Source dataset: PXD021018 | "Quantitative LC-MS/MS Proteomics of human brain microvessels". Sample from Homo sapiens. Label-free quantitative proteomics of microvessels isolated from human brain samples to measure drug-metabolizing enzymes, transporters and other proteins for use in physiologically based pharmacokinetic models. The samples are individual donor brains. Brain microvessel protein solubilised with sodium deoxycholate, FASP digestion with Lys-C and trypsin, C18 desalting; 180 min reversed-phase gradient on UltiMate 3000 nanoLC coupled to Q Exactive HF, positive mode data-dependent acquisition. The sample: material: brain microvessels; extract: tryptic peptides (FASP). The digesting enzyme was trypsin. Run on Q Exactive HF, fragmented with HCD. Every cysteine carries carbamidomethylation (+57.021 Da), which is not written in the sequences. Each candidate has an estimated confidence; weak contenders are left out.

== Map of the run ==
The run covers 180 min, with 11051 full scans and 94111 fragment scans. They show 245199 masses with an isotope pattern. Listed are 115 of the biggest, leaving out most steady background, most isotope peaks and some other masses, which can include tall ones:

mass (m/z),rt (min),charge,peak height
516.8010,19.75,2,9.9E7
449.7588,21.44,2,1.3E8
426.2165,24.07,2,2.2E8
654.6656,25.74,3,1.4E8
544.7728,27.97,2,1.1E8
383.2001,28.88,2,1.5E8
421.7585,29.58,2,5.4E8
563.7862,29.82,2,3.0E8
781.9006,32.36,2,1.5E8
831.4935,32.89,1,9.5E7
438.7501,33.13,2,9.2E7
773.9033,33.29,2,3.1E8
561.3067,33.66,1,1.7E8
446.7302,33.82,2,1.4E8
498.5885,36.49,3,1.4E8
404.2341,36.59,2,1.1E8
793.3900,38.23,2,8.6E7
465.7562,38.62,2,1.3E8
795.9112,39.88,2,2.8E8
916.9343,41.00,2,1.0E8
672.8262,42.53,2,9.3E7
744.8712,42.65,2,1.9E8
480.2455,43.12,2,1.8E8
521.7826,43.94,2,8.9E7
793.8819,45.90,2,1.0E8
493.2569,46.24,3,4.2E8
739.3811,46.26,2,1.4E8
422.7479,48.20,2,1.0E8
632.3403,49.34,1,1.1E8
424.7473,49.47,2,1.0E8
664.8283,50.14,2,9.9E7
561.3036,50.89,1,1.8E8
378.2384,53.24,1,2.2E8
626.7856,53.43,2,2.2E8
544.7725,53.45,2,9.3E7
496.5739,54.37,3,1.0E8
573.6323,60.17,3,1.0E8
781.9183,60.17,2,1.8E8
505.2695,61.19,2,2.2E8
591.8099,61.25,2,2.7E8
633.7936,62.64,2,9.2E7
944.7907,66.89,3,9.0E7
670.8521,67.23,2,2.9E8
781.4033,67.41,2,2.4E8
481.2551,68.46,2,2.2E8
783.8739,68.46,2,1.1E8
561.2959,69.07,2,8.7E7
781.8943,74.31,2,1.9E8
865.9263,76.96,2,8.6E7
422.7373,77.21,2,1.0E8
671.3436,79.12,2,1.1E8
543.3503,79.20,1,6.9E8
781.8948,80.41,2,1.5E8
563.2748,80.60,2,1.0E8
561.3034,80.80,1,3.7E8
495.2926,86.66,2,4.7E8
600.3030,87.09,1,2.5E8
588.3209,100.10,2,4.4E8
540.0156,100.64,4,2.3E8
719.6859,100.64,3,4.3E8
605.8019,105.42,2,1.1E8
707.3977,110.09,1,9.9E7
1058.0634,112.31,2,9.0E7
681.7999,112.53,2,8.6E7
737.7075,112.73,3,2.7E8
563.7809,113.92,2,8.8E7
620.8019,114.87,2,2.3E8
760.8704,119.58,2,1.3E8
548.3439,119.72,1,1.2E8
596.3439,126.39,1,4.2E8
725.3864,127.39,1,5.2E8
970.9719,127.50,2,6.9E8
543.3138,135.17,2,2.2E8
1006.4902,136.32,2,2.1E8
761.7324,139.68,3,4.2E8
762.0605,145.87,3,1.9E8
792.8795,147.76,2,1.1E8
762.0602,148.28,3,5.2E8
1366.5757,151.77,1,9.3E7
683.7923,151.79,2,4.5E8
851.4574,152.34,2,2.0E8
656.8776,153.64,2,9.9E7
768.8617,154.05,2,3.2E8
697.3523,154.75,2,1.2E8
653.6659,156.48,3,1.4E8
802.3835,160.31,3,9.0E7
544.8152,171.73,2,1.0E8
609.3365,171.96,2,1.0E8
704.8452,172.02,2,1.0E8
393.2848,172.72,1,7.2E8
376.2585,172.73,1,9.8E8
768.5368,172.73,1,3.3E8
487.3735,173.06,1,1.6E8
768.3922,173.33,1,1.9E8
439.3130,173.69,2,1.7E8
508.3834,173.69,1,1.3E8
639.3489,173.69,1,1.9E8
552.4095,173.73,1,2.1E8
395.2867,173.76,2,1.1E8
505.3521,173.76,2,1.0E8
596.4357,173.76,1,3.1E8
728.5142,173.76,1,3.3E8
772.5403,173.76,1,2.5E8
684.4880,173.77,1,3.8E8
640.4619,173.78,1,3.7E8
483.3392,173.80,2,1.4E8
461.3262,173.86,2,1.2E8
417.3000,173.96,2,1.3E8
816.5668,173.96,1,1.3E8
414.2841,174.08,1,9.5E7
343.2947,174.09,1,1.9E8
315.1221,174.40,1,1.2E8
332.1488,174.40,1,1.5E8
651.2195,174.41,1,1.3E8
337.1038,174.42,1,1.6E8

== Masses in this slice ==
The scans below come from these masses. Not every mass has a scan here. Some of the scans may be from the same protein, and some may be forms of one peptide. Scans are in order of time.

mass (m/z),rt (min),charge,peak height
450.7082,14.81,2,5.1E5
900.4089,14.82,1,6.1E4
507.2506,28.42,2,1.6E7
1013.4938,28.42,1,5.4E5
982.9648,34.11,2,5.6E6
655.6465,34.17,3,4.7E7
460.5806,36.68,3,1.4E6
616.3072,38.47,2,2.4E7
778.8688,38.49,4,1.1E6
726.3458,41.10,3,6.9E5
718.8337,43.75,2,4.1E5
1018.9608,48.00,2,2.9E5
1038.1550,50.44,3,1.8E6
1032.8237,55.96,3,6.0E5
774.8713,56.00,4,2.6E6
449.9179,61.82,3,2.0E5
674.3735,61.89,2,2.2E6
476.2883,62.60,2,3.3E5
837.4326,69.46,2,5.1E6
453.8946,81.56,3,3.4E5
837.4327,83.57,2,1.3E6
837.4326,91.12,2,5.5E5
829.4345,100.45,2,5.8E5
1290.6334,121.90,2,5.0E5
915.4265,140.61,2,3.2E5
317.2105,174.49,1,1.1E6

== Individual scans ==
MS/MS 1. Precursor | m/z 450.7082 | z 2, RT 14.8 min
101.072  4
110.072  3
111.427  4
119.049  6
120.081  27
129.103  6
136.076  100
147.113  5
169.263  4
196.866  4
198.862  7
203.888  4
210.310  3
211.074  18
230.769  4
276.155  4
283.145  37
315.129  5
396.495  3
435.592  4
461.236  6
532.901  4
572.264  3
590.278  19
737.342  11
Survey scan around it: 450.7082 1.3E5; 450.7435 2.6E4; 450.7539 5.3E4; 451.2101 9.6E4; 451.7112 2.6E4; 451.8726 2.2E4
Identified fragments: 136.076 -> Y immonium | 283.145 -> a(2) | 120.081 -> F immonium | 590.278 -> y(5) | 737.342 -> y(6) | 129.103 -> y(1)-H2O | 461.236 -> y(4) | 315.129 -> int(EGQ) | 147.113 -> y(1) | 276.155 -> y(2) | 101.072 -> Q immonium | 572.264 -> y(5)-H2O
Peptide matches:
1) YFEGQEK | almost certain, 99%
Source protein: Collagen alpha-2(IV) chain (COL4A2, P08572)

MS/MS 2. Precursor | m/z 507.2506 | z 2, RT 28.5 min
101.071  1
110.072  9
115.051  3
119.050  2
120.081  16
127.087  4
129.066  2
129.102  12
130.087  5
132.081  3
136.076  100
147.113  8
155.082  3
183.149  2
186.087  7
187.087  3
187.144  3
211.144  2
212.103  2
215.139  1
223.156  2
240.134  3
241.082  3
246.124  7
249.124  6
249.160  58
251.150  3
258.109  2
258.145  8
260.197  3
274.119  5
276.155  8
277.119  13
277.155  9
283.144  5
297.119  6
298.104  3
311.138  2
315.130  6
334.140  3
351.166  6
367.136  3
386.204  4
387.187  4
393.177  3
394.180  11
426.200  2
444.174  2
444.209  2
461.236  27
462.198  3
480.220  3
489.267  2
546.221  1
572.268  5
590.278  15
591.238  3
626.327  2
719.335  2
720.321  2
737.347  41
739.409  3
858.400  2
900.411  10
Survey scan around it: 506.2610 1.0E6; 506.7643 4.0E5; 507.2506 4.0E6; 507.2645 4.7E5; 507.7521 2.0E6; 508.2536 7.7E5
Against scan 1, this peptide measures about 113.08 Da heavier. The peaks in common include scan 1's y(1), y(2), y(4), y(5) and y(6).
Identified fragments: 136.076 -> Y immonium | 249.160 -> a(2) | 737.347 -> y(6) | 461.236 -> y(4) | 120.081 -> F immonium | 590.278 -> y(5) | 277.119 -> int(FE) | 129.102 -> y(1)-H2O | 900.411 -> y(7) | 277.155 -> b(2) | 147.113 -> y(1) | 276.155 -> y(2) | 258.145 -> y(2)-H2O | 186.087 -> int(GQ) | 315.130 -> int(EGQ) | 249.124 -> int(FE-CO) | 297.119 -> int(EGQ-H2O) | 572.268 -> y(5)-H2O | 283.144 -> int(YF-CO) | 130.087 -> y(1)-NH3 | 386.204 -> y(3)-H2O | 387.187 -> y(3)-NH3 | 462.198 -> int(FEGQ) | 334.140 -> int(FEG) | 311.138 -> int(YF) | 258.109 -> int(QE) | 444.209 -> y(4)-NH3 | 719.335 -> y(6)-H2O | 444.174 -> int(EGQE) | 720.321 -> y(6)-NH3 | 101.071 -> Q immonium
Peptide matches:
1) LYFEGQEK | almost certain, 99%
Source protein: Collagen alpha-2(IV) chain (COL4A2, P08572)

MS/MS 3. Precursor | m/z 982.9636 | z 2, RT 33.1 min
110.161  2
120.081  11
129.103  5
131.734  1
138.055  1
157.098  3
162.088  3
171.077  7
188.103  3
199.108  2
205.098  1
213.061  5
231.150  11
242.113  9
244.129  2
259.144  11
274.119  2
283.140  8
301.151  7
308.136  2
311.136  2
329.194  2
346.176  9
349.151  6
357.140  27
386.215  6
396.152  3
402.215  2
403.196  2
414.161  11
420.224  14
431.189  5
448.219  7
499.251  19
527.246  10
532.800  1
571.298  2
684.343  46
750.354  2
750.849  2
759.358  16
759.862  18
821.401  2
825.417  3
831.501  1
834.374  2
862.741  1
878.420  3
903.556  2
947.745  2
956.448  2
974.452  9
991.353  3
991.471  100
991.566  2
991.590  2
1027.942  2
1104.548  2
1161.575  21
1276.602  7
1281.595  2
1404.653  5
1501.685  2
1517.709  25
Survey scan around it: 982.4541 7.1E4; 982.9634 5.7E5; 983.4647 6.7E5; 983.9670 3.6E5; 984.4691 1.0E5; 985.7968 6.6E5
Identified fragments: 991.471 -> y(10) | 684.343 -> y(7) | 357.140 -> int(P(ox)GAD) | 1517.709 -> y(16) | 1161.575 -> y(12) | 759.862 -> y(16)^2 M+1 | 759.358 -> y(16)^2 | 420.224 -> a(5) | 414.161 -> int(P(ox)GADG) | 120.081 -> F immonium | 527.246 -> int(P(ox)GADGI) | 242.113 -> int(P(ox)GA) | 974.452 -> b(11) | 283.140 -> b(4)-H2O | 171.077 -> int(P(ox)G) | 301.151 -> b(4) | 1276.602 -> y(13) | 448.219 -> b(5) | 386.215 -> y(4) | 129.103 -> a(2) | 1404.653 -> y(15) | 157.098 -> b(2) | 878.420 -> y(9) | 571.298 -> y(6) | 821.401 -> y(8) | 750.849 -> y(16)-NH3^2 | 1104.548 -> y(11) | 750.354 -> y(16)-H2O^2 | 329.194 -> y(3) | 244.129 -> b(3) | 1281.595 -> b(14) | 956.448 -> b(11)-H2O | 308.136 -> int(P(ox)GH) | 205.098 -> int(GF)
Peptide matches:
1) GVSGFP(ox)GADGIP(ox)GHP(ox)GQGGPR | highly likely, 90%
Source protein: Collagen alpha-2(IV) chain (COL4A2, P08572)

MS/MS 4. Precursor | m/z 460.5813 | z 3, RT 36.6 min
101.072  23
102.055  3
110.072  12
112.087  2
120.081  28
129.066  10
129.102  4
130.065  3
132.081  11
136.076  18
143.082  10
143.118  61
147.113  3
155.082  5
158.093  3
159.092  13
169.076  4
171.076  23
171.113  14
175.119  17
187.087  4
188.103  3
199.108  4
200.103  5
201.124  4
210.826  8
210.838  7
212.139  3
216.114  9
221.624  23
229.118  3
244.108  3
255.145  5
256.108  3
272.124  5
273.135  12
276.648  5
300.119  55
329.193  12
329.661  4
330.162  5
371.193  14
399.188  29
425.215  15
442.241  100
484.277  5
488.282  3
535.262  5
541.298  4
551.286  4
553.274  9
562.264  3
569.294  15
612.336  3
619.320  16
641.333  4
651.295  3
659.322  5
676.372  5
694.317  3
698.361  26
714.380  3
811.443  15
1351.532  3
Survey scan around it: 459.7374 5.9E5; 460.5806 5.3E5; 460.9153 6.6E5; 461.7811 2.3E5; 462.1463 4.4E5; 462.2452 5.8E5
Identified fragments: 442.241 -> y(4) | 143.118 -> a(2) | 300.119 -> int(P(ox)GE) | 399.188 -> int(P(ox)GEV) | 698.361 -> y(7) | 101.072 -> Q immonium | 171.076 -> int(P(ox)G) | 221.624 -> y(4)^2 | 175.119 -> y(1) | 811.443 -> y(8) | 569.294 -> b(6) | 425.215 -> y(4)-NH3 | 171.113 -> b(2) | 329.193 -> y(3) | 143.082 -> int(P(ox)G-CO) | 129.066 -> int(GA) | 553.274 -> y(5)-NH3 | 255.145 -> y(2)-NH3 | 200.103 -> int(AQ) | 155.082 -> int(GP) | 641.333 -> y(6) | 551.286 -> b(6)-H2O | 541.298 -> a(6) | 201.124 -> int(EV-CO) | 229.118 -> int(EV) | 102.055 -> E immonium | 158.093 -> y(1)-NH3 | 112.087 -> R-NH3 immonium
Peptide matches:
1) GLP(ox)GEVLGAQP(ox)GPR | more likely than not, 70%
2) something unlisted | less likely, 30%
Source protein: Collagen alpha-2(IV) chain (COL4A2, P08572), if the peptide is right

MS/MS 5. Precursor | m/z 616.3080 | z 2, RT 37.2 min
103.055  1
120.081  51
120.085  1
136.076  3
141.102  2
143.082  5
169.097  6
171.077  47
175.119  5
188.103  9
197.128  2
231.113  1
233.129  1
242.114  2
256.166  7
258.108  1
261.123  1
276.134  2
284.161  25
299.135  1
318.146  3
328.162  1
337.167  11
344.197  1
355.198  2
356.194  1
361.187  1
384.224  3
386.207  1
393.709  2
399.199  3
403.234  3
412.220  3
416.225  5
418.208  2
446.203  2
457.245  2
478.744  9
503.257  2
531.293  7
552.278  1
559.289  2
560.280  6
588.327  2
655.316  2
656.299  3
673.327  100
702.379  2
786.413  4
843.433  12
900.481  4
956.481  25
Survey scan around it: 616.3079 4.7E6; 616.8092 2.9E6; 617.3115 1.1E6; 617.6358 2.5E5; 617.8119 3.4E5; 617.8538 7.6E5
Identified fragments: 673.327 -> y(7) | 120.081 -> F immonium | 171.077 -> int(P(ox)G) | 956.481 -> y(10) | 284.161 -> int(P(ox)GL) | 843.433 -> y(9) | 337.167 -> y(7)^2 | 478.744 -> y(10)^2 | 531.293 -> a(6) | 560.280 -> y(6) | 416.225 -> y(4) | 143.082 -> int(P(ox)G-CO) | 175.119 -> y(1) | 786.413 -> y(8) | 399.199 -> y(4)-NH3 | 656.299 -> y(7)-NH3 | 318.146 -> int(GFP(ox)) | 242.114 -> int(P(ox)GA) | 418.208 -> a(5) | 655.316 -> y(7)-H2O | 276.134 -> b(3) | 503.257 -> y(5) | 393.709 -> y(8)^2 | 446.203 -> b(5) | 559.289 -> b(6) | 552.278 -> y(11)^2 | 328.162 -> y(7)-H2O^2 | 233.129 -> int(FP(ox)-CO) | 261.123 -> int(FP(ox)) | 258.108 -> int(P(ox)GS)
Peptide matches:
1) AGFP(ox)GLP(ox)GSP(ox)GAR | more likely than not, 75%
2) something unlisted | less likely, 25%
Source protein: Collagen alpha-2(IV) chain (COL4A2, P08572), if the peptide is right

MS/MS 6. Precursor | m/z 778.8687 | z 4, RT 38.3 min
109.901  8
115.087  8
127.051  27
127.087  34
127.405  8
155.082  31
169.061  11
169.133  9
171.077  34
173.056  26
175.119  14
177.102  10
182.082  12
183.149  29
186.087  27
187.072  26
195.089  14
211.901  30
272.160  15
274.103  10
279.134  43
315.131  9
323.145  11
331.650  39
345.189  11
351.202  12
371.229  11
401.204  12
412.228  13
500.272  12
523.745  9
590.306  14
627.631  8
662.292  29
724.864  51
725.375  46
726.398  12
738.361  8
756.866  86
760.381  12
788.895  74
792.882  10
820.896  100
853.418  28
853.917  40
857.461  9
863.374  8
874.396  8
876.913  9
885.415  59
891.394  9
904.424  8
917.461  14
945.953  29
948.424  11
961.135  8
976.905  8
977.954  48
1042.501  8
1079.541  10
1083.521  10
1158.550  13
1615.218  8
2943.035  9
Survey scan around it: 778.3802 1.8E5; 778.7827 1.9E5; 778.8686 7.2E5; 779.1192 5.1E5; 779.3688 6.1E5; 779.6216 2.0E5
Identified fragments: 820.896 -> y(17)^2 | 756.866 -> y(15)^2 | 788.895 -> y(17)-CH4SO^2 | 885.415 -> y(18)^2 | 724.864 -> y(15)-CH4SO^2 | 977.954 -> y(20)^2 | 853.917 -> y(18)-CH4SO^2 M+1 | 331.650 -> y(6)^2 | 945.953 -> y(20)-CH4SO^2 | 662.292 -> y(6) | 853.418 -> y(18)-CH4SO^2 | 173.056 -> b(2) | 175.119 -> y(1) | 590.306 -> int(PIGHQG) | 1158.550 -> b(12) | 345.189 -> y(3) | 948.424 -> b(10) | 323.145 -> int(GHQ) | 274.103 -> a(3) | 315.131 -> int(GQE) | 891.394 -> b(9)
Peptide matches:
1) GDEGPIGHQGPIGQEGAP(ox)GRP(ox)GSPGLP(ox)GM(ox)P(ox)GR | less likely, 10%
2) GDEGPIGHQGPIGQEGAP(ox)GRPGSP(ox)GLP(ox)GM(ox)P(ox)GR | less likely, 10%
3) GDEGPIGHQGPIGQEGAPGRP(ox)GSP(ox)GLP(ox)GM(ox)P(ox)GR | less likely, 10%
4) something unlisted | more likely than not, 70%
The peaks do not settle the modification site.
Source protein: Collagen alpha-2(IV) chain (COL4A2, P08572), if the peptide is right

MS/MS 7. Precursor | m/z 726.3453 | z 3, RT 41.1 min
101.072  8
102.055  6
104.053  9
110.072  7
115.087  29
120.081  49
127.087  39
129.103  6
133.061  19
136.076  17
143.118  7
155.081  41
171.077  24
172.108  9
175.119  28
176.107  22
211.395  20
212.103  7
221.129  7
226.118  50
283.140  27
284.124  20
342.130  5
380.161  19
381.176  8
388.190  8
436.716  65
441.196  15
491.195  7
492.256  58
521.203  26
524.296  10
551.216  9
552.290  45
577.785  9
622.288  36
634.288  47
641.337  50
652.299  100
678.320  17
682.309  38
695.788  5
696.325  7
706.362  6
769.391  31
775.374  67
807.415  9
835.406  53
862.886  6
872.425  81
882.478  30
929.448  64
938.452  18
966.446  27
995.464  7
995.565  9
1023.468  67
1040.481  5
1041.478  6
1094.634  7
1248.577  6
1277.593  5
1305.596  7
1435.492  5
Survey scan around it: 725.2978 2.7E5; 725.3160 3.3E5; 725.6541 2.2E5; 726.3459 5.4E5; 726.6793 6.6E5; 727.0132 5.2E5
Identified fragments: 872.425 -> y(8) | 1023.468 -> b(11) | 775.374 -> y(7) | 436.716 -> y(8)^2 | 929.448 -> y(9) | 492.256 -> y(4) | 835.406 -> b(9) | 226.118 -> int(PQ) | 120.081 -> F immonium | 552.290 -> b(6) | 155.081 -> int(GP) | 127.087 -> int(GP-CO) | 175.119 -> y(1) | 966.446 -> b(10) | 283.140 -> int(GPQ) | 171.077 -> int(P(ox)G) | 284.124 -> int(PGE) | 938.452 -> a(10) | 678.320 -> y(6) | 524.296 -> a(6) | 104.053 -> M immonium | 577.785 -> y(11)^2 | 807.415 -> a(9) | 388.190 -> y(7)^2 | 101.072 -> Q immonium | 381.176 -> int(PPGE) | 1305.596 -> b(14) | 1248.577 -> b(13) | 102.055 -> E immonium | 706.362 -> b(8) | 1041.478 -> y(10)-NH3 M+1 | 1040.481 -> y(10)-NH3
Peptide matches:
1) RGPP(ox)GAPGEMGPQGPPGEP(ox)GFR | more likely than not, 70%
2) something unlisted | less likely, 30%
Source protein: Collagen alpha-2(IV) chain (COL4A2, P08572), if the peptide is right

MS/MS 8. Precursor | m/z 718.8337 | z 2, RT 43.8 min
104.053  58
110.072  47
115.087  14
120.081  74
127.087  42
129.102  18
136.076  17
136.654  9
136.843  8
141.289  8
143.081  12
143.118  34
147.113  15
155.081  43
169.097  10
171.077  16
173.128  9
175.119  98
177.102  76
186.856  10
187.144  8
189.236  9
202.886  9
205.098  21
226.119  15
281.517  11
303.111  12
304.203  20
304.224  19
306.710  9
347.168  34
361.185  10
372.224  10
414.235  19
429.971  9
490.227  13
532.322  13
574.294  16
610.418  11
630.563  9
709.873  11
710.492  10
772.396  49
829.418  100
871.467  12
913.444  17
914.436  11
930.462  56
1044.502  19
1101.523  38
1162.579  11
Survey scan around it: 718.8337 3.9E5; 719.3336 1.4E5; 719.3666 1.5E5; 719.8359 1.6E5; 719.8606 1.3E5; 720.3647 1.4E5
Identified fragments: 829.418 -> y(9) | 175.119 -> y(1) | 177.102 -> a(2) | 120.081 -> F immonium | 104.053 -> M immonium | 930.462 -> y(10) | 772.396 -> y(8) | 155.081 -> int(GP) | 127.087 -> int(GP-CO) | 1101.523 -> y(12) | 347.168 -> y(3) | 205.098 -> b(2) | 1044.502 -> y(11) | 913.444 -> y(10)-NH3 | 574.294 -> y(6) | 303.111 -> int(MGN)
Peptide matches:
1) GFMGNTGPTGAVGDR | almost certain, 99%
Source protein: Collagen alpha-2(IV) chain (COL4A2, P08572)

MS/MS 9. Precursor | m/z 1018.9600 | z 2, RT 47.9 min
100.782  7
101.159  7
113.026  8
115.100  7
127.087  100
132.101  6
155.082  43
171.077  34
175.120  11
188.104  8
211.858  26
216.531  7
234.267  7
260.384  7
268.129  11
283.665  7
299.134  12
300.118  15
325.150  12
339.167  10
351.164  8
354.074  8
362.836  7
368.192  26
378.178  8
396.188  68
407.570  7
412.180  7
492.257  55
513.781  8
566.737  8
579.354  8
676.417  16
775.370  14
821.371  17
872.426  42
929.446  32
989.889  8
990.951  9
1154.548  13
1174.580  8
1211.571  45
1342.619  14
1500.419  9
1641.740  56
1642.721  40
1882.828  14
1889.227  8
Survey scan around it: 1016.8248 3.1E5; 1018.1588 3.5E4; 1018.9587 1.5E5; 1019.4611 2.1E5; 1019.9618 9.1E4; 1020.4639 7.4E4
Identified fragments: 127.087 -> a(2) | 396.188 -> b(5) | 1641.740 -> y(16) | 492.257 -> y(4) | 1211.571 -> y(12) | 155.082 -> b(2) | 872.426 -> y(8) | 171.077 -> int(P(ox)G) | 929.446 -> y(9) | 368.192 -> a(5) | 821.371 -> y(16)^2 | 300.118 -> int(P(ox)GE) | 1342.619 -> y(13) | 775.370 -> y(7) | 1882.828 -> y(19) | 1154.548 -> y(11) | 299.134 -> int(GAP(ox)G) | 325.150 -> b(4) | 175.120 -> y(1) | 268.129 -> b(3) | 339.167 -> int(PP(ox)GA) | 378.178 -> b(5)-H2O | 412.180 -> int(P(ox)GAP(ox)G)
Peptide matches:
1) GPP(ox)GAP(ox)GEMGPQGPPGEP(ox)GFR | more likely than not, 70%
2) something unlisted | less likely, 30%
Source protein: Collagen alpha-2(IV) chain (COL4A2, P08572), if the peptide is right

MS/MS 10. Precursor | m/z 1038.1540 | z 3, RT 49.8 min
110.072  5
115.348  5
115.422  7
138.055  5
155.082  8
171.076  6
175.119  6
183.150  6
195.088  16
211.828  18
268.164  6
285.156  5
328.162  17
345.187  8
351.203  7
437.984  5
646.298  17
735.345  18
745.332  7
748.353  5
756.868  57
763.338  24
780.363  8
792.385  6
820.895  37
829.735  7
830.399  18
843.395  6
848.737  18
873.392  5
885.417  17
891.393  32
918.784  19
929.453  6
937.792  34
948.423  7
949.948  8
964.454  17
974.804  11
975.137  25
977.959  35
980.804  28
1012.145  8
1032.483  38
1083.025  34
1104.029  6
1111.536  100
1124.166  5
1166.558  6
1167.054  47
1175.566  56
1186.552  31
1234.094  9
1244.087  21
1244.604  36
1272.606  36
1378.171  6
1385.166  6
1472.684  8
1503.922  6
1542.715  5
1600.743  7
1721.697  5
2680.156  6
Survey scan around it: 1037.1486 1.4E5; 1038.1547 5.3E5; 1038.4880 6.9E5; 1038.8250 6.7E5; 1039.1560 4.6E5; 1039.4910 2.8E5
Identified fragments: 1111.536 -> y(23)^2 | 756.868 -> y(15)^2 | 1175.566 -> y(24)^2 | 1167.054 -> y(24)-NH3^2 | 1032.483 -> precursor-NH3^3 | 820.895 -> y(17)^2 | 1272.606 -> y(26)^2 | 977.959 -> y(20)^2 | 1083.025 -> y(22)^2 | 937.792 -> y(29)^3 | 891.393 -> b(9) | 1186.552 -> y(12) | 980.804 -> y(30)^3 | 763.338 -> b(8) | 1244.087 -> y(25)^2 | 735.345 -> a(8) | 328.162 -> y(3)-NH3 | 885.417 -> y(18)^2 | 646.298 -> y(6) | 195.088 -> int(GH) | 1234.094 -> b(26)^2 | 1472.684 -> b(15) | 345.187 -> y(3) | 155.082 -> int(GP) | 948.423 -> b(10) | 745.332 -> b(8)-H2O | 1600.743 -> b(17) | 268.164 -> int(GPI) | 171.076 -> int(P(ox)G) | 929.453 -> y(9) | 1166.558 -> y(24)-H2O^2 | 792.385 -> y(16)^2 | 175.119 -> y(1) | 873.392 -> b(9)-H2O | 110.072 -> H immonium | 748.353 -> y(15)-NH3^2
Peptide matches:
1) GDEGPIGHQGPIGQEGAP(ox)GRP(ox)GSP(ox)GLP(ox)GMP(ox)GR | less likely, 35%
2) something unlisted | more likely than not, 65%
Source protein: Collagen alpha-2(IV) chain (COL4A2, P08572), if the peptide is right

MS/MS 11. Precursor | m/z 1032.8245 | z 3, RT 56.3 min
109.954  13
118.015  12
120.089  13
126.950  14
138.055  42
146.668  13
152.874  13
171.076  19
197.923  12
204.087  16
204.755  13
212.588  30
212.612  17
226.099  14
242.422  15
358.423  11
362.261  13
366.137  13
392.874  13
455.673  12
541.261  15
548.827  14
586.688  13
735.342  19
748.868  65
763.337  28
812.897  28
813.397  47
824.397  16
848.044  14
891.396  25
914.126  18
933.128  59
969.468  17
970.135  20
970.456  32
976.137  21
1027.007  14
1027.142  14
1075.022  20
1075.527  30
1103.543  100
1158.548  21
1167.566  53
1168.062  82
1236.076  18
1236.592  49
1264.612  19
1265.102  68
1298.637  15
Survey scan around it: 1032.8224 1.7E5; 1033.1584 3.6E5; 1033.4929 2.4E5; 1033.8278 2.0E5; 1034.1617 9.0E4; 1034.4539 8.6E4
Identified fragments: -
Peptide matches: unidentified

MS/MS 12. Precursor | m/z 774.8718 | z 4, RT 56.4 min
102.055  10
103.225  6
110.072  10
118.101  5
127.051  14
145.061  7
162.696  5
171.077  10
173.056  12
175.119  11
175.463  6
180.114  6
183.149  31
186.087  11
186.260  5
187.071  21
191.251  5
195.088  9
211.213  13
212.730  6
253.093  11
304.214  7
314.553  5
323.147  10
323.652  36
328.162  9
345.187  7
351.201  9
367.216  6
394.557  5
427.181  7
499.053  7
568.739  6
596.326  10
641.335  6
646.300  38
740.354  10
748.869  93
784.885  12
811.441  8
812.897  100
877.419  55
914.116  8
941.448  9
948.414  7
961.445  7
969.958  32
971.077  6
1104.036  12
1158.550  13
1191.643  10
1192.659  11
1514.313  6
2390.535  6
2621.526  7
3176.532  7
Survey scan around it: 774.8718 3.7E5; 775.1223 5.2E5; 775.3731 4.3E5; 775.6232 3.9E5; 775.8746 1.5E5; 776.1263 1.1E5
Identified fragments: 812.897 -> y(17)^2 | 748.869 -> y(15)^2 | 877.419 -> y(18)^2 | 646.300 -> y(6) | 323.652 -> y(6)^2 | 969.958 -> y(20)^2 | 187.071 -> int(EG) | 1158.550 -> b(12) | 173.056 -> b(2) | 186.087 -> int(QG) | 175.119 -> y(1) | 323.147 -> int(GHQ) | 102.055 -> E immonium | 740.354 -> y(15)-NH3^2 | 110.072 -> H immonium | 171.077 -> int(P(ox)G) | 941.448 -> y(19)^2 | 328.162 -> y(3)-NH3 | 195.088 -> int(GH) | 948.414 -> b(10) | 345.187 -> y(3) | 145.061 -> a(2) | 961.445 -> y(20)-NH3^2
Peptide matches:
1) GDEGPIGHQGPIGQEGAP(ox)GRPGSP(ox)GLP(ox)GMP(ox)GR | less likely, 10%
2) GDEGPIGHQGPIGQEGAPGRP(ox)GSP(ox)GLP(ox)GMP(ox)GR | less likely, 10%
3) GDEGPIGHQGPIGQEGAP(ox)GRP(ox)GSPGLP(ox)GMP(ox)GR | less likely, 10%
4) something unlisted | more likely than not, 70%
The peaks do not settle the modification site.
Source protein: Collagen alpha-2(IV) chain (COL4A2, P08572), if the peptide is right

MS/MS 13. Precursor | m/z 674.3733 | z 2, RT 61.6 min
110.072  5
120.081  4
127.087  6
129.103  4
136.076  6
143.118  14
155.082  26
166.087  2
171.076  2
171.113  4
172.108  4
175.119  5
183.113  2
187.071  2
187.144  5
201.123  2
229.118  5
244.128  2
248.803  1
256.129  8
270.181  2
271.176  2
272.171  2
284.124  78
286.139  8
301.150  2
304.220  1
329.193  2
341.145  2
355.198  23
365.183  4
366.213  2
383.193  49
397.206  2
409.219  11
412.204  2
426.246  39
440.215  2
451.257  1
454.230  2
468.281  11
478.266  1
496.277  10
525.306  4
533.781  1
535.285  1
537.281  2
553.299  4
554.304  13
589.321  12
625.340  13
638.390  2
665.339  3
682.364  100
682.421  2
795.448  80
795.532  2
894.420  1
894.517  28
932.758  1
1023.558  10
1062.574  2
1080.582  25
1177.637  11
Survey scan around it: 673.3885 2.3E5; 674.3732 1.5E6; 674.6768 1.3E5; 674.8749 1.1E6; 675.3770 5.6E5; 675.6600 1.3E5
Identified fragments: 682.364 -> y(7) | 795.448 -> y(8) | 284.124 -> int(PGE) | 383.193 -> int(PGEV) | 426.246 -> y(4) | 894.517 -> y(9) | 155.082 -> int(PG) | 1080.582 -> y(11) | 143.118 -> a(2) | 554.304 -> y(5) | 625.340 -> y(6) | 589.321 -> y(12)^2 | 409.219 -> y(4)-NH3 | 1177.637 -> y(12) | 496.277 -> int(PGEVL) | 1023.558 -> y(10) | 286.139 -> int(GEV) | 127.087 -> int(PG-CO) | 175.119 -> y(1) | 229.118 -> int(EV) | 553.299 -> b(6) | 171.113 -> b(2) | 525.306 -> a(6) | 665.339 -> y(7)-NH3 | 201.123 -> int(EV-CO) | 329.193 -> y(3) | 272.171 -> y(2) | 454.230 -> b(5) | 537.281 -> y(5)-NH3 | 270.181 -> int(VLG) | 187.071 -> int(GE) | 397.206 -> int(LPGE) | 1062.574 -> y(11)-H2O | 535.285 -> b(6)-H2O
Peptide matches:
1) GLPGEVLGAQPGPR | almost certain, 99%
Source protein: Collagen alpha-2(IV) chain (COL4A2, P08572)

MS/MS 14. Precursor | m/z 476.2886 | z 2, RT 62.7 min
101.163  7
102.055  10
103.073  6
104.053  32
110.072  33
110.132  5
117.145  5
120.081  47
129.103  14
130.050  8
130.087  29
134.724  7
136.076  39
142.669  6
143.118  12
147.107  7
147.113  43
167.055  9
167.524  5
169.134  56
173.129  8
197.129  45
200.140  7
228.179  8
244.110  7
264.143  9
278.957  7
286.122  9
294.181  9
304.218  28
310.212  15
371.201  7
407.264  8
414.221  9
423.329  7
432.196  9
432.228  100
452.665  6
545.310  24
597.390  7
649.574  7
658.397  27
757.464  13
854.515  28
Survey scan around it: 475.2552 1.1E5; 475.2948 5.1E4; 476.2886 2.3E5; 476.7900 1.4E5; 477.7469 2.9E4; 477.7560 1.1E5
Identified fragments: 432.228 -> y(4) | 147.113 -> y(1) | 104.053 -> M immonium | 130.087 -> y(1)-NH3 | 854.515 -> y(8) | 658.397 -> y(6) | 545.310 -> y(5) | 310.212 -> int(PVI) | 129.103 -> y(1)-H2O | 757.464 -> y(7) | 294.181 -> b(3) | 286.122 -> int(PGM) | 407.264 -> b(4)
Peptide matches:
1) PPVILPGMK | almost certain, 99%
Source protein: Collagen alpha-2(IV) chain (COL4A2, P08572)

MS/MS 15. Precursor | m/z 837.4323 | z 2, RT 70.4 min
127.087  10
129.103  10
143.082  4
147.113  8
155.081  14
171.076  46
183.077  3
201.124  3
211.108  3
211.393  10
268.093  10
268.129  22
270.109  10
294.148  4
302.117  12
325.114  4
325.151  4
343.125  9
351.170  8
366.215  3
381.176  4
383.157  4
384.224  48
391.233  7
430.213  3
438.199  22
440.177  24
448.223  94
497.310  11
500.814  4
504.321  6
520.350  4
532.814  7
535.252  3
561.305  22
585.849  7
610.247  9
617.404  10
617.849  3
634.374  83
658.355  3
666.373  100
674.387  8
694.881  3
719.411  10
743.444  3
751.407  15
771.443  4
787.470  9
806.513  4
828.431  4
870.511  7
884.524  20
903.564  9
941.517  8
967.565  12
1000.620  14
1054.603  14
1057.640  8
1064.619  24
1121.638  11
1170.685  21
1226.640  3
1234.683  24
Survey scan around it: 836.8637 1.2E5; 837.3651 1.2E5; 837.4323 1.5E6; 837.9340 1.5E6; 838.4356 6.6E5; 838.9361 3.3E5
Identified fragments: 666.373 -> y(13)^2 | 448.223 -> y(4) | 634.374 -> y(13)-CH4SO^2 | 384.224 -> y(4)-CH4SO | 171.076 -> int(P(ox)G) | 1064.619 -> y(10) | 440.177 -> b(5) | 1234.683 -> y(12) | 438.199 -> int(P(ox)GPP(ox)G) | 268.129 -> int(P(ox)GP) | 561.305 -> y(5) | 1170.685 -> y(12)-CH4SO | 751.407 -> y(15)^2 | 155.081 -> int(GP) | 1000.620 -> y(10)-CH4SO | 967.565 -> y(9) | 302.117 -> int(PGM(ox)) | 497.310 -> y(5)-CH4SO | 1121.638 -> y(11) | 617.404 -> int(PPPVIL) | 129.103 -> y(1)-H2O | 268.093 -> b(3)-H2O | 719.411 -> y(15)-CH4SO^2 | 127.087 -> int(GP-CO) | 903.564 -> y(9)-CH4SO | 610.247 -> b(7) | 343.125 -> b(4) | 147.113 -> y(1) | 674.387 -> y(6) | 1057.640 -> y(11)-CH4SO | 351.170 -> y(3) | 391.233 -> int(PPPV) | 532.814 -> y(10)^2 | 585.849 -> y(12)-CH4SO^2 | 870.511 -> y(8) | 504.321 -> int(PPPVI) | 143.082 -> int(P(ox)G-CO) | 294.148 -> y(2) | 806.513 -> y(8)-CH4SO | 383.157 -> int(DP(ox)GP) | 325.114 -> b(4)-H2O | 500.814 -> y(10)-CH4SO^2 | 381.176 -> int(P(ox)GPP(ox)) | 828.431 -> precursor-H2O^2 | 325.151 -> int(GPP(ox)G) | 520.350 -> int(PPVIL) | 535.252 -> int(P(ox)GPP(ox)GP) | 430.213 -> y(4)-H2O | 694.881 -> y(14)^2 | 1226.640 -> b(13) | 211.108 -> int(PP(ox)) | 617.849 -> y(12)^2
Peptide matches:
1) GDP(ox)GPP(ox)GPPPVILPGM(ox)K | more likely than not, 70%
2) something unlisted | less likely, 30%
Source protein: Collagen alpha-2(IV) chain (COL4A2, P08572), if the peptide is right

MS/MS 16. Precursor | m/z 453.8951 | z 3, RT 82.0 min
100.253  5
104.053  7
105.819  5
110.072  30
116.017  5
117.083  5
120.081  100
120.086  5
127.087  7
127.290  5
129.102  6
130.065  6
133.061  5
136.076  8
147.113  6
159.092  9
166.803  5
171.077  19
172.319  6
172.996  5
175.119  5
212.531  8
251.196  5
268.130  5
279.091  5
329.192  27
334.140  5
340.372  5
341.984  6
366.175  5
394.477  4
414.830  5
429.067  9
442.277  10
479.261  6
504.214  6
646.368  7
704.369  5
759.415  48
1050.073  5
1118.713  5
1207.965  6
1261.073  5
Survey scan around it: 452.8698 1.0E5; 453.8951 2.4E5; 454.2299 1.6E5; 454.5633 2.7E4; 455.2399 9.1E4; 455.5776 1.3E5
Identified fragments: 120.081 -> F immonium | 759.415 -> y(7) | 329.192 -> y(3) | 171.077 -> int(P(ox)G) | 442.277 -> y(4) | 646.368 -> y(6) | 268.130 -> int(P(ox)GP) | 334.140 -> b(3) | 175.119 -> y(1)
Peptide matches:
1) EGFP(ox)GPP(ox)GFIGPR | more likely than not, 70%
2) something unlisted | less likely, 30%
Source protein: Collagen alpha-2(IV) chain (COL4A2, P08572), if the peptide is right

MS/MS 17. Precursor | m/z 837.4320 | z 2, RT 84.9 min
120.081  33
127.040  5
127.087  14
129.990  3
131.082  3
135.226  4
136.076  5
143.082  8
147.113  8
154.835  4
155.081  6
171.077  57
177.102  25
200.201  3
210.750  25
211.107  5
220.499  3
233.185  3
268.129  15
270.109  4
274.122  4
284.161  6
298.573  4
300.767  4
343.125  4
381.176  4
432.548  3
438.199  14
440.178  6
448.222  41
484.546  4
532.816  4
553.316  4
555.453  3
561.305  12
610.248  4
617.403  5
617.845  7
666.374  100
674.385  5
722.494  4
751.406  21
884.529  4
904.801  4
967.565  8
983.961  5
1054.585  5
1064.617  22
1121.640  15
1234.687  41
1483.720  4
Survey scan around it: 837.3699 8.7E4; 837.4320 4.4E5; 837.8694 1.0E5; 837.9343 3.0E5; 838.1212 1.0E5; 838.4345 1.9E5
Identified fragments: 666.374 -> y(13)^2 | 171.077 -> int(P(ox)G) | 448.222 -> y(4) | 1234.687 -> y(12) | 1064.617 -> y(10) | 751.406 -> y(15)^2 | 1121.640 -> y(11) | 268.129 -> int(P(ox)GP) | 127.087 -> int(GP-CO) | 438.199 -> int(P(ox)GPP(ox)G) | 561.305 -> y(5) | 967.565 -> y(9) | 147.113 -> y(1) | 143.082 -> int(P(ox)G-CO) | 617.845 -> y(12)^2 | 155.081 -> int(GP) | 440.178 -> b(5) | 284.161 -> int(LP(ox)G) | 211.107 -> int(PP(ox)) | 617.403 -> int(PPPVIL) | 674.385 -> y(6) | 343.125 -> b(4) | 381.176 -> int(P(ox)GPP(ox)) | 532.816 -> y(10)^2 | 610.248 -> b(7)
Peptide matches:
1) GDP(ox)GPP(ox)GPPPVILP(ox)GMK | more likely than not, 65%
2) GDP(ox)GPP(ox)GPPPVILPGM(ox)K | less likely, 10%
3) something unlisted | less likely, 25%
The peaks do not settle the modification site.
Source protein: Collagen alpha-2(IV) chain (COL4A2, P08572), if the peptide is right

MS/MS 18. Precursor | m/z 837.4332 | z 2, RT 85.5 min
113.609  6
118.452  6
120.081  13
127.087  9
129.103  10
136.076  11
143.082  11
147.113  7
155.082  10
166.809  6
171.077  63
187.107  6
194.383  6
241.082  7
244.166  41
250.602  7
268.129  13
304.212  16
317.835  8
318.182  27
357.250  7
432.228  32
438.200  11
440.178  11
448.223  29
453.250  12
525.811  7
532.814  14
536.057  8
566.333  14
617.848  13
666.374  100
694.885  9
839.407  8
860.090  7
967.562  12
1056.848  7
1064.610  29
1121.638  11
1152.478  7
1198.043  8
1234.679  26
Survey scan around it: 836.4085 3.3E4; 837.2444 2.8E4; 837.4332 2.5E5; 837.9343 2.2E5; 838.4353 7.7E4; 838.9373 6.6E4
Identified fragments: 666.374 -> y(13)^2 | 448.223 -> y(4) | 1064.610 -> y(10) | 1234.679 -> y(12) | 532.814 -> y(10)^2 | 617.848 -> y(12)^2 | 268.129 -> int(P(ox)GP) | 967.562 -> y(9) | 438.200 -> int(P(ox)GPP(ox)G) | 1121.638 -> y(11) | 440.178 -> b(5) | 129.103 -> y(1)-H2O | 694.885 -> y(14)^2 | 147.113 -> y(1)
Peptide matches:
1) GDP(ox)GPP(ox)GPPPVILP(ox)GMK | about even, 60%
2) GDP(ox)GPP(ox)GPPPVILPGM(ox)K | less likely, 5%
3) something unlisted | less likely, 35%
The peaks do not settle the modification site.
Source protein: Collagen alpha-2(IV) chain (COL4A2, P08572), if the peptide is right

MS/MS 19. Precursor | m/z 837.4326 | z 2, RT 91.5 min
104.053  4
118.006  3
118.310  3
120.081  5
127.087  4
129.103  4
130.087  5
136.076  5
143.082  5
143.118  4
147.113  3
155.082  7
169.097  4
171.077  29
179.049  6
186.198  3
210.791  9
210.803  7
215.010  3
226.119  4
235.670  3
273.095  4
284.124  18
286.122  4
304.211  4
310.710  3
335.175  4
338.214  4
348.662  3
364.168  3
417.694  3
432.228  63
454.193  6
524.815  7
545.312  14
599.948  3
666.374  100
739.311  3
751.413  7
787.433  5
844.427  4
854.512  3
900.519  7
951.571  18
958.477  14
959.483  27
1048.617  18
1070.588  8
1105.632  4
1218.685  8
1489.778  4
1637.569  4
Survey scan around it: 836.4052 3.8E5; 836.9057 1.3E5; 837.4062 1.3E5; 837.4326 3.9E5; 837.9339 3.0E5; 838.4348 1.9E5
Compared with scan 14, the neutral mass is about 722.29 Da heavier. Shared peaks include scan 14's y(1), y(4), y(5) and y(8).
Identified fragments: 666.374 -> y(13)^2 | 432.228 -> y(4) | 171.077 -> int(P(ox)G) | 1048.617 -> y(10) | 284.124 -> int(P(ox)GP(ox)) | 951.571 -> y(9) | 545.312 -> y(5) | 1218.685 -> y(12) | 524.815 -> y(10)^2 | 155.082 -> int(GP) | 751.413 -> y(15)^2 | 454.193 -> int(P(ox)GP(ox)P(ox)G) | 130.087 -> y(1)-NH3 | 143.082 -> int(P(ox)G-CO) | 129.103 -> y(1)-H2O | 127.087 -> int(GP-CO) | 286.122 -> int(PGM) | 335.175 -> y(3) | 104.053 -> M immonium | 854.512 -> y(8) | 147.113 -> y(1)
Peptide matches:
1) GDP(ox)GP(ox)P(ox)GPPPVILPGMK | more likely than not, 75%
2) something unlisted | less likely, 25%
Source protein: Collagen alpha-2(IV) chain (COL4A2, P08572), if the peptide is right

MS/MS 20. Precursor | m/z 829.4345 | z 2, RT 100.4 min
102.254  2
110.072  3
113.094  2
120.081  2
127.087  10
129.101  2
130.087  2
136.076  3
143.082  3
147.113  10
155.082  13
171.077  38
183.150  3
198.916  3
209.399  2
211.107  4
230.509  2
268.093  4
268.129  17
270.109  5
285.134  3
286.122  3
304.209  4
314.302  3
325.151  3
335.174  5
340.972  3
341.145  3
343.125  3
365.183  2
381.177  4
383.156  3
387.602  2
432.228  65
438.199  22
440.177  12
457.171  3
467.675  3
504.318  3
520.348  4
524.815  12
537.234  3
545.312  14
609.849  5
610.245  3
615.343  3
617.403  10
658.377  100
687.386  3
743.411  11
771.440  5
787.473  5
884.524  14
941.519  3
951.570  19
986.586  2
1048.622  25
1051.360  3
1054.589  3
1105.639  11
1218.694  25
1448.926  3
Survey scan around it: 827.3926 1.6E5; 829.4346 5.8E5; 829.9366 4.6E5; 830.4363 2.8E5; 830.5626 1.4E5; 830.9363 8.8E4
Against scan 14, this peptide measures about 706.29 Da heavier. The peaks in common include scan 14's y(1), y(4) and y(5).
Identified fragments: 658.377 -> y(13)^2 | 432.228 -> y(4) | 171.077 -> int(P(ox)G) | 1218.694 -> y(12) | 1048.622 -> y(10) | 438.199 -> int(P(ox)GPP(ox)G) | 951.570 -> y(9) | 268.129 -> int(P(ox)GP) | 545.312 -> y(5) | 155.082 -> int(GP) | 524.815 -> y(10)^2 | 440.177 -> b(5) | 1105.639 -> y(11) | 743.411 -> y(15)^2 | 617.403 -> int(PPPVIL) | 147.113 -> y(1) | 127.087 -> int(GP-CO) | 609.849 -> y(12)^2 | 335.174 -> y(3) | 268.093 -> b(3)-H2O | 381.177 -> int(P(ox)GPP(ox)) | 520.348 -> int(PPVIL) | 211.107 -> int(PP(ox)) | 504.318 -> int(PPPVI) | 343.125 -> b(4) | 143.082 -> int(P(ox)G-CO) | 610.245 -> b(7) | 325.151 -> int(GPP(ox)G) | 383.156 -> int(DP(ox)GP) | 286.122 -> int(PGM) | 130.087 -> y(1)-NH3 | 365.183 -> int(PP(ox)GP) | 129.101 -> y(1)-H2O
Peptide matches:
1) GDP(ox)GPP(ox)GPPPVILPGMK | more likely than not, 75%
2) something unlisted | less likely, 25%
Source protein: Collagen alpha-2(IV) chain (COL4A2, P08572), if the peptide is right

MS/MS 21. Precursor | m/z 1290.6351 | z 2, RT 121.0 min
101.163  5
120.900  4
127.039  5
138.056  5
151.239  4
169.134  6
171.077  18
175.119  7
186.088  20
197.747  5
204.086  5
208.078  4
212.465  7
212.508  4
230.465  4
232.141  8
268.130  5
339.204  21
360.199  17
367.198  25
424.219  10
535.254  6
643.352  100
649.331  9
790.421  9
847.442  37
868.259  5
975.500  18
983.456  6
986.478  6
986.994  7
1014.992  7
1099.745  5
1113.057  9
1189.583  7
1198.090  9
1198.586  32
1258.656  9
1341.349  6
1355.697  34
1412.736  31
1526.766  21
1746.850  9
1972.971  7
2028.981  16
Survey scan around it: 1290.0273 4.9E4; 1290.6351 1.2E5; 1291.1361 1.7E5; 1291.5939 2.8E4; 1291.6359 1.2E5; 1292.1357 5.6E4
Identified fragments: 643.352 -> y(6) | 847.442 -> y(8) | 1355.697 -> y(13) | 1412.736 -> y(14) | 367.198 -> int(P(ox)GPV) | 1526.766 -> y(15) | 186.088 -> b(2) | 171.077 -> int(P(ox)G) | 975.500 -> y(9) | 360.199 -> y(3) | 2028.981 -> y(20) | 424.219 -> int(P(ox)GPVG) | 1258.656 -> y(12) | 1746.850 -> y(17) | 1198.090 -> y(24)^2 | 790.421 -> y(7) | 1113.057 -> y(22)^2 | 232.141 -> y(2) | 175.119 -> y(1) | 1014.992 -> y(20)^2 | 1189.583 -> y(24)-NH3^2 | 535.254 -> b(6)-NH3 | 986.478 -> y(19)^2 | 268.130 -> int(P(ox)GP)
Peptide matches:
1) GQP(ox)GPVGPQGYNGPP(ox)GLQGFP(ox)GLQGR | more likely than not, 70%
2) something unlisted | less likely, 30%
Source protein: Collagen alpha-2(IV) chain (COL4A2, P08572), if the peptide is right

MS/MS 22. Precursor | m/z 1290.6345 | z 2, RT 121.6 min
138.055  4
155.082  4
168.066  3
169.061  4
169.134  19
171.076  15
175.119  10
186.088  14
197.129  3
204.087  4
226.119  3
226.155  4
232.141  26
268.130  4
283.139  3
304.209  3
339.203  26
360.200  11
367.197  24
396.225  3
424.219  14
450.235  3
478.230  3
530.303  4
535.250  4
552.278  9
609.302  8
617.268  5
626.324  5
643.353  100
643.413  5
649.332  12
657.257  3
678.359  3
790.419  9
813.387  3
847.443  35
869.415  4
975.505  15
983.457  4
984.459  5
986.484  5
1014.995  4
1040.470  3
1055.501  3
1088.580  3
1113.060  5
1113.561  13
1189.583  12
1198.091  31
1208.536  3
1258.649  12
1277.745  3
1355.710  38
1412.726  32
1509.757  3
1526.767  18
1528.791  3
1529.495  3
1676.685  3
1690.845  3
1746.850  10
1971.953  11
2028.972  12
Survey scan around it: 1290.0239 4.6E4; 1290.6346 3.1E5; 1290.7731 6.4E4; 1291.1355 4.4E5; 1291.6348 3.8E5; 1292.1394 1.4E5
Identified fragments: 643.353 -> y(6) | 1355.710 -> y(13) | 847.443 -> y(8) | 1412.726 -> y(14) | 1198.091 -> y(24)^2 | 232.141 -> y(2) | 367.197 -> int(P(ox)GPV) | 169.134 -> int(PV-CO) | 1526.767 -> y(15) | 171.076 -> int(P(ox)G) | 975.505 -> y(9) | 424.219 -> int(P(ox)GPVG) | 186.088 -> b(2) | 1258.649 -> y(12) | 2028.972 -> y(20) | 1189.583 -> y(24)-NH3^2 | 1971.953 -> y(19) | 360.200 -> y(3) | 1746.850 -> y(17) | 175.119 -> y(1) | 790.419 -> y(7) | 552.278 -> b(6) | 609.302 -> b(7) | 986.484 -> y(19)^2 | 617.268 -> int(PQGYNG) | 626.324 -> y(6)-NH3 | 1113.060 -> y(22)^2 | 530.303 -> y(5) | 169.061 -> b(2)-NH3 | 1014.995 -> y(20)^2 | 535.250 -> b(6)-NH3 | 268.130 -> int(P(ox)GP) | 155.082 -> int(GP) | 226.119 -> int(PQ) | 678.359 -> y(13)^2 | 1509.757 -> y(15)-NH3 | 1088.580 -> y(10) | 283.139 -> int(GPQ) | 197.129 -> int(PV) | 1208.536 -> b(13)-NH3
Peptide matches:
1) GQP(ox)GPVGPQGYNGPP(ox)GLQGFP(ox)GLQGR | more likely than not, 70%
2) something unlisted | less likely, 30%
Source protein: Collagen alpha-2(IV) chain (COL4A2, P08572), if the peptide is right

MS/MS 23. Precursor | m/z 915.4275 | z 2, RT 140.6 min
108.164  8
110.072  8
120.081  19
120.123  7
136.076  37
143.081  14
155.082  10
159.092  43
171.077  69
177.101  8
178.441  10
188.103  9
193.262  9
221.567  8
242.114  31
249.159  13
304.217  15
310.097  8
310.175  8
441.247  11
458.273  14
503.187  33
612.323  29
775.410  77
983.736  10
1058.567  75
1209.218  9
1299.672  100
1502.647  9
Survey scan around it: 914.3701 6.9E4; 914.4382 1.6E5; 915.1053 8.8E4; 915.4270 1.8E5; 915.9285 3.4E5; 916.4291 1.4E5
Identified fragments: 1299.672 -> y(13) | 775.410 -> y(7) | 1058.567 -> y(10) | 171.077 -> int(P(ox)G) | 159.092 -> W immonium | 242.114 -> int(P(ox)GA) | 120.081 -> F immonium | 143.081 -> int(P(ox)G-CO) | 458.273 -> y(4) | 441.247 -> y(4)-NH3
Peptide matches:
1) GDDGWP(ox)GAP(ox)GLP(ox)GFP(ox)GLR | about even, 40%
2) something unlisted | about even, 60%
Source protein: Collagen alpha-2(IV) chain (COL4A2, P08572), if the peptide is right

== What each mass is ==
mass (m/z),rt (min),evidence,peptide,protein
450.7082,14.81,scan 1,YFEGQEK,COL4A2
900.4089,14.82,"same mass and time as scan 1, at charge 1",YFEGQEK,COL4A2
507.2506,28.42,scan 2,LYFEGQEK,COL4A2
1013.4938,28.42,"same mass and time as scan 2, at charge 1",LYFEGQEK,COL4A2
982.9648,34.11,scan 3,GVSGFP(ox)GADGIP(ox)GHP(ox)GQGGPR,COL4A2
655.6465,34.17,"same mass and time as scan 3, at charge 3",GVSGFP(ox)GADGIP(ox)GHP(ox)GQGGPR,COL4A2
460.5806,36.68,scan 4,GLP(ox)GEVLGAQP(ox)GPR (uncertain),"COL4A2, if the peptide is right"
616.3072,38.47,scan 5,AGFP(ox)GLP(ox)GSP(ox)GAR (uncertain),"COL4A2, if the peptide is right"
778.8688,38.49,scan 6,GDEGPIGHQGPIGQEGAP(ox)GRP(ox)GSPGLP(ox)GM(ox)P(ox)GR (only a guess),"COL4A2, if the peptide is right"
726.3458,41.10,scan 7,RGPP(ox)GAPGEMGPQGPPGEP(ox)GFR (uncertain),"COL4A2, if the peptide is right"
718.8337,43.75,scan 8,GFMGNTGPTGAVGDR,COL4A2
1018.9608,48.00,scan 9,GPP(ox)GAP(ox)GEMGPQGPPGEP(ox)GFR (uncertain),"COL4A2, if the peptide is right"
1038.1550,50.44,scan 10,GDEGPIGHQGPIGQEGAP(ox)GRP(ox)GSP(ox)GLP(ox)GMP(ox)GR (only a guess),"COL4A2, if the peptide is right"
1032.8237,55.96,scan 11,unassigned,-
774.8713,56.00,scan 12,GDEGPIGHQGPIGQEGAP(ox)GRPGSP(ox)GLP(ox)GMP(ox)GR (only a guess),"COL4A2, if the peptide is right"
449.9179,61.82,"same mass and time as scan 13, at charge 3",GLPGEVLGAQPGPR,COL4A2
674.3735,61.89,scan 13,GLPGEVLGAQPGPR,COL4A2
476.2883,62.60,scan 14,PPVILPGMK,COL4A2
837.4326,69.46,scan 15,GDP(ox)GPP(ox)GPPPVILPGM(ox)K (uncertain),"COL4A2, if the peptide is right"
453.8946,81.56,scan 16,EGFP(ox)GPP(ox)GFIGPR (uncertain),"COL4A2, if the peptide is right"
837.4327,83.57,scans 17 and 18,GDP(ox)GPP(ox)GPPPVILP(ox)GMK (uncertain),"COL4A2, if the peptide is right"
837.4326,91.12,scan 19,GDP(ox)GP(ox)P(ox)GPPPVILPGMK (uncertain),"COL4A2, if the peptide is right"
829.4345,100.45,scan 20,GDP(ox)GPP(ox)GPPPVILPGMK (uncertain),"COL4A2, if the peptide is right"
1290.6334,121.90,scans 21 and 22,GQP(ox)GPVGPQGYNGPP(ox)GLQGFP(ox)GLQGR (uncertain),"COL4A2, if the peptide is right"
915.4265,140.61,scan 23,GDDGWP(ox)GAP(ox)GLP(ox)GFP(ox)GLR (only a guess),"COL4A2, if the peptide is right"
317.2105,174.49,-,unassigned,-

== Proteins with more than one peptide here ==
- Scans 1, 2, 3, 8, 13 and 14: 6 peptides of Collagen alpha-2(IV) chain (COL4A2, P08572). These scans cover residues 109-129, 771-784, 979-987, 1353-1367 and 1518-1525 of its 1712 residues. Scans 4, 5, 6, 7, 9, 10, 12, 15, 16, 17, 18, 19, 20, 21, 22 and 23 may belong here too.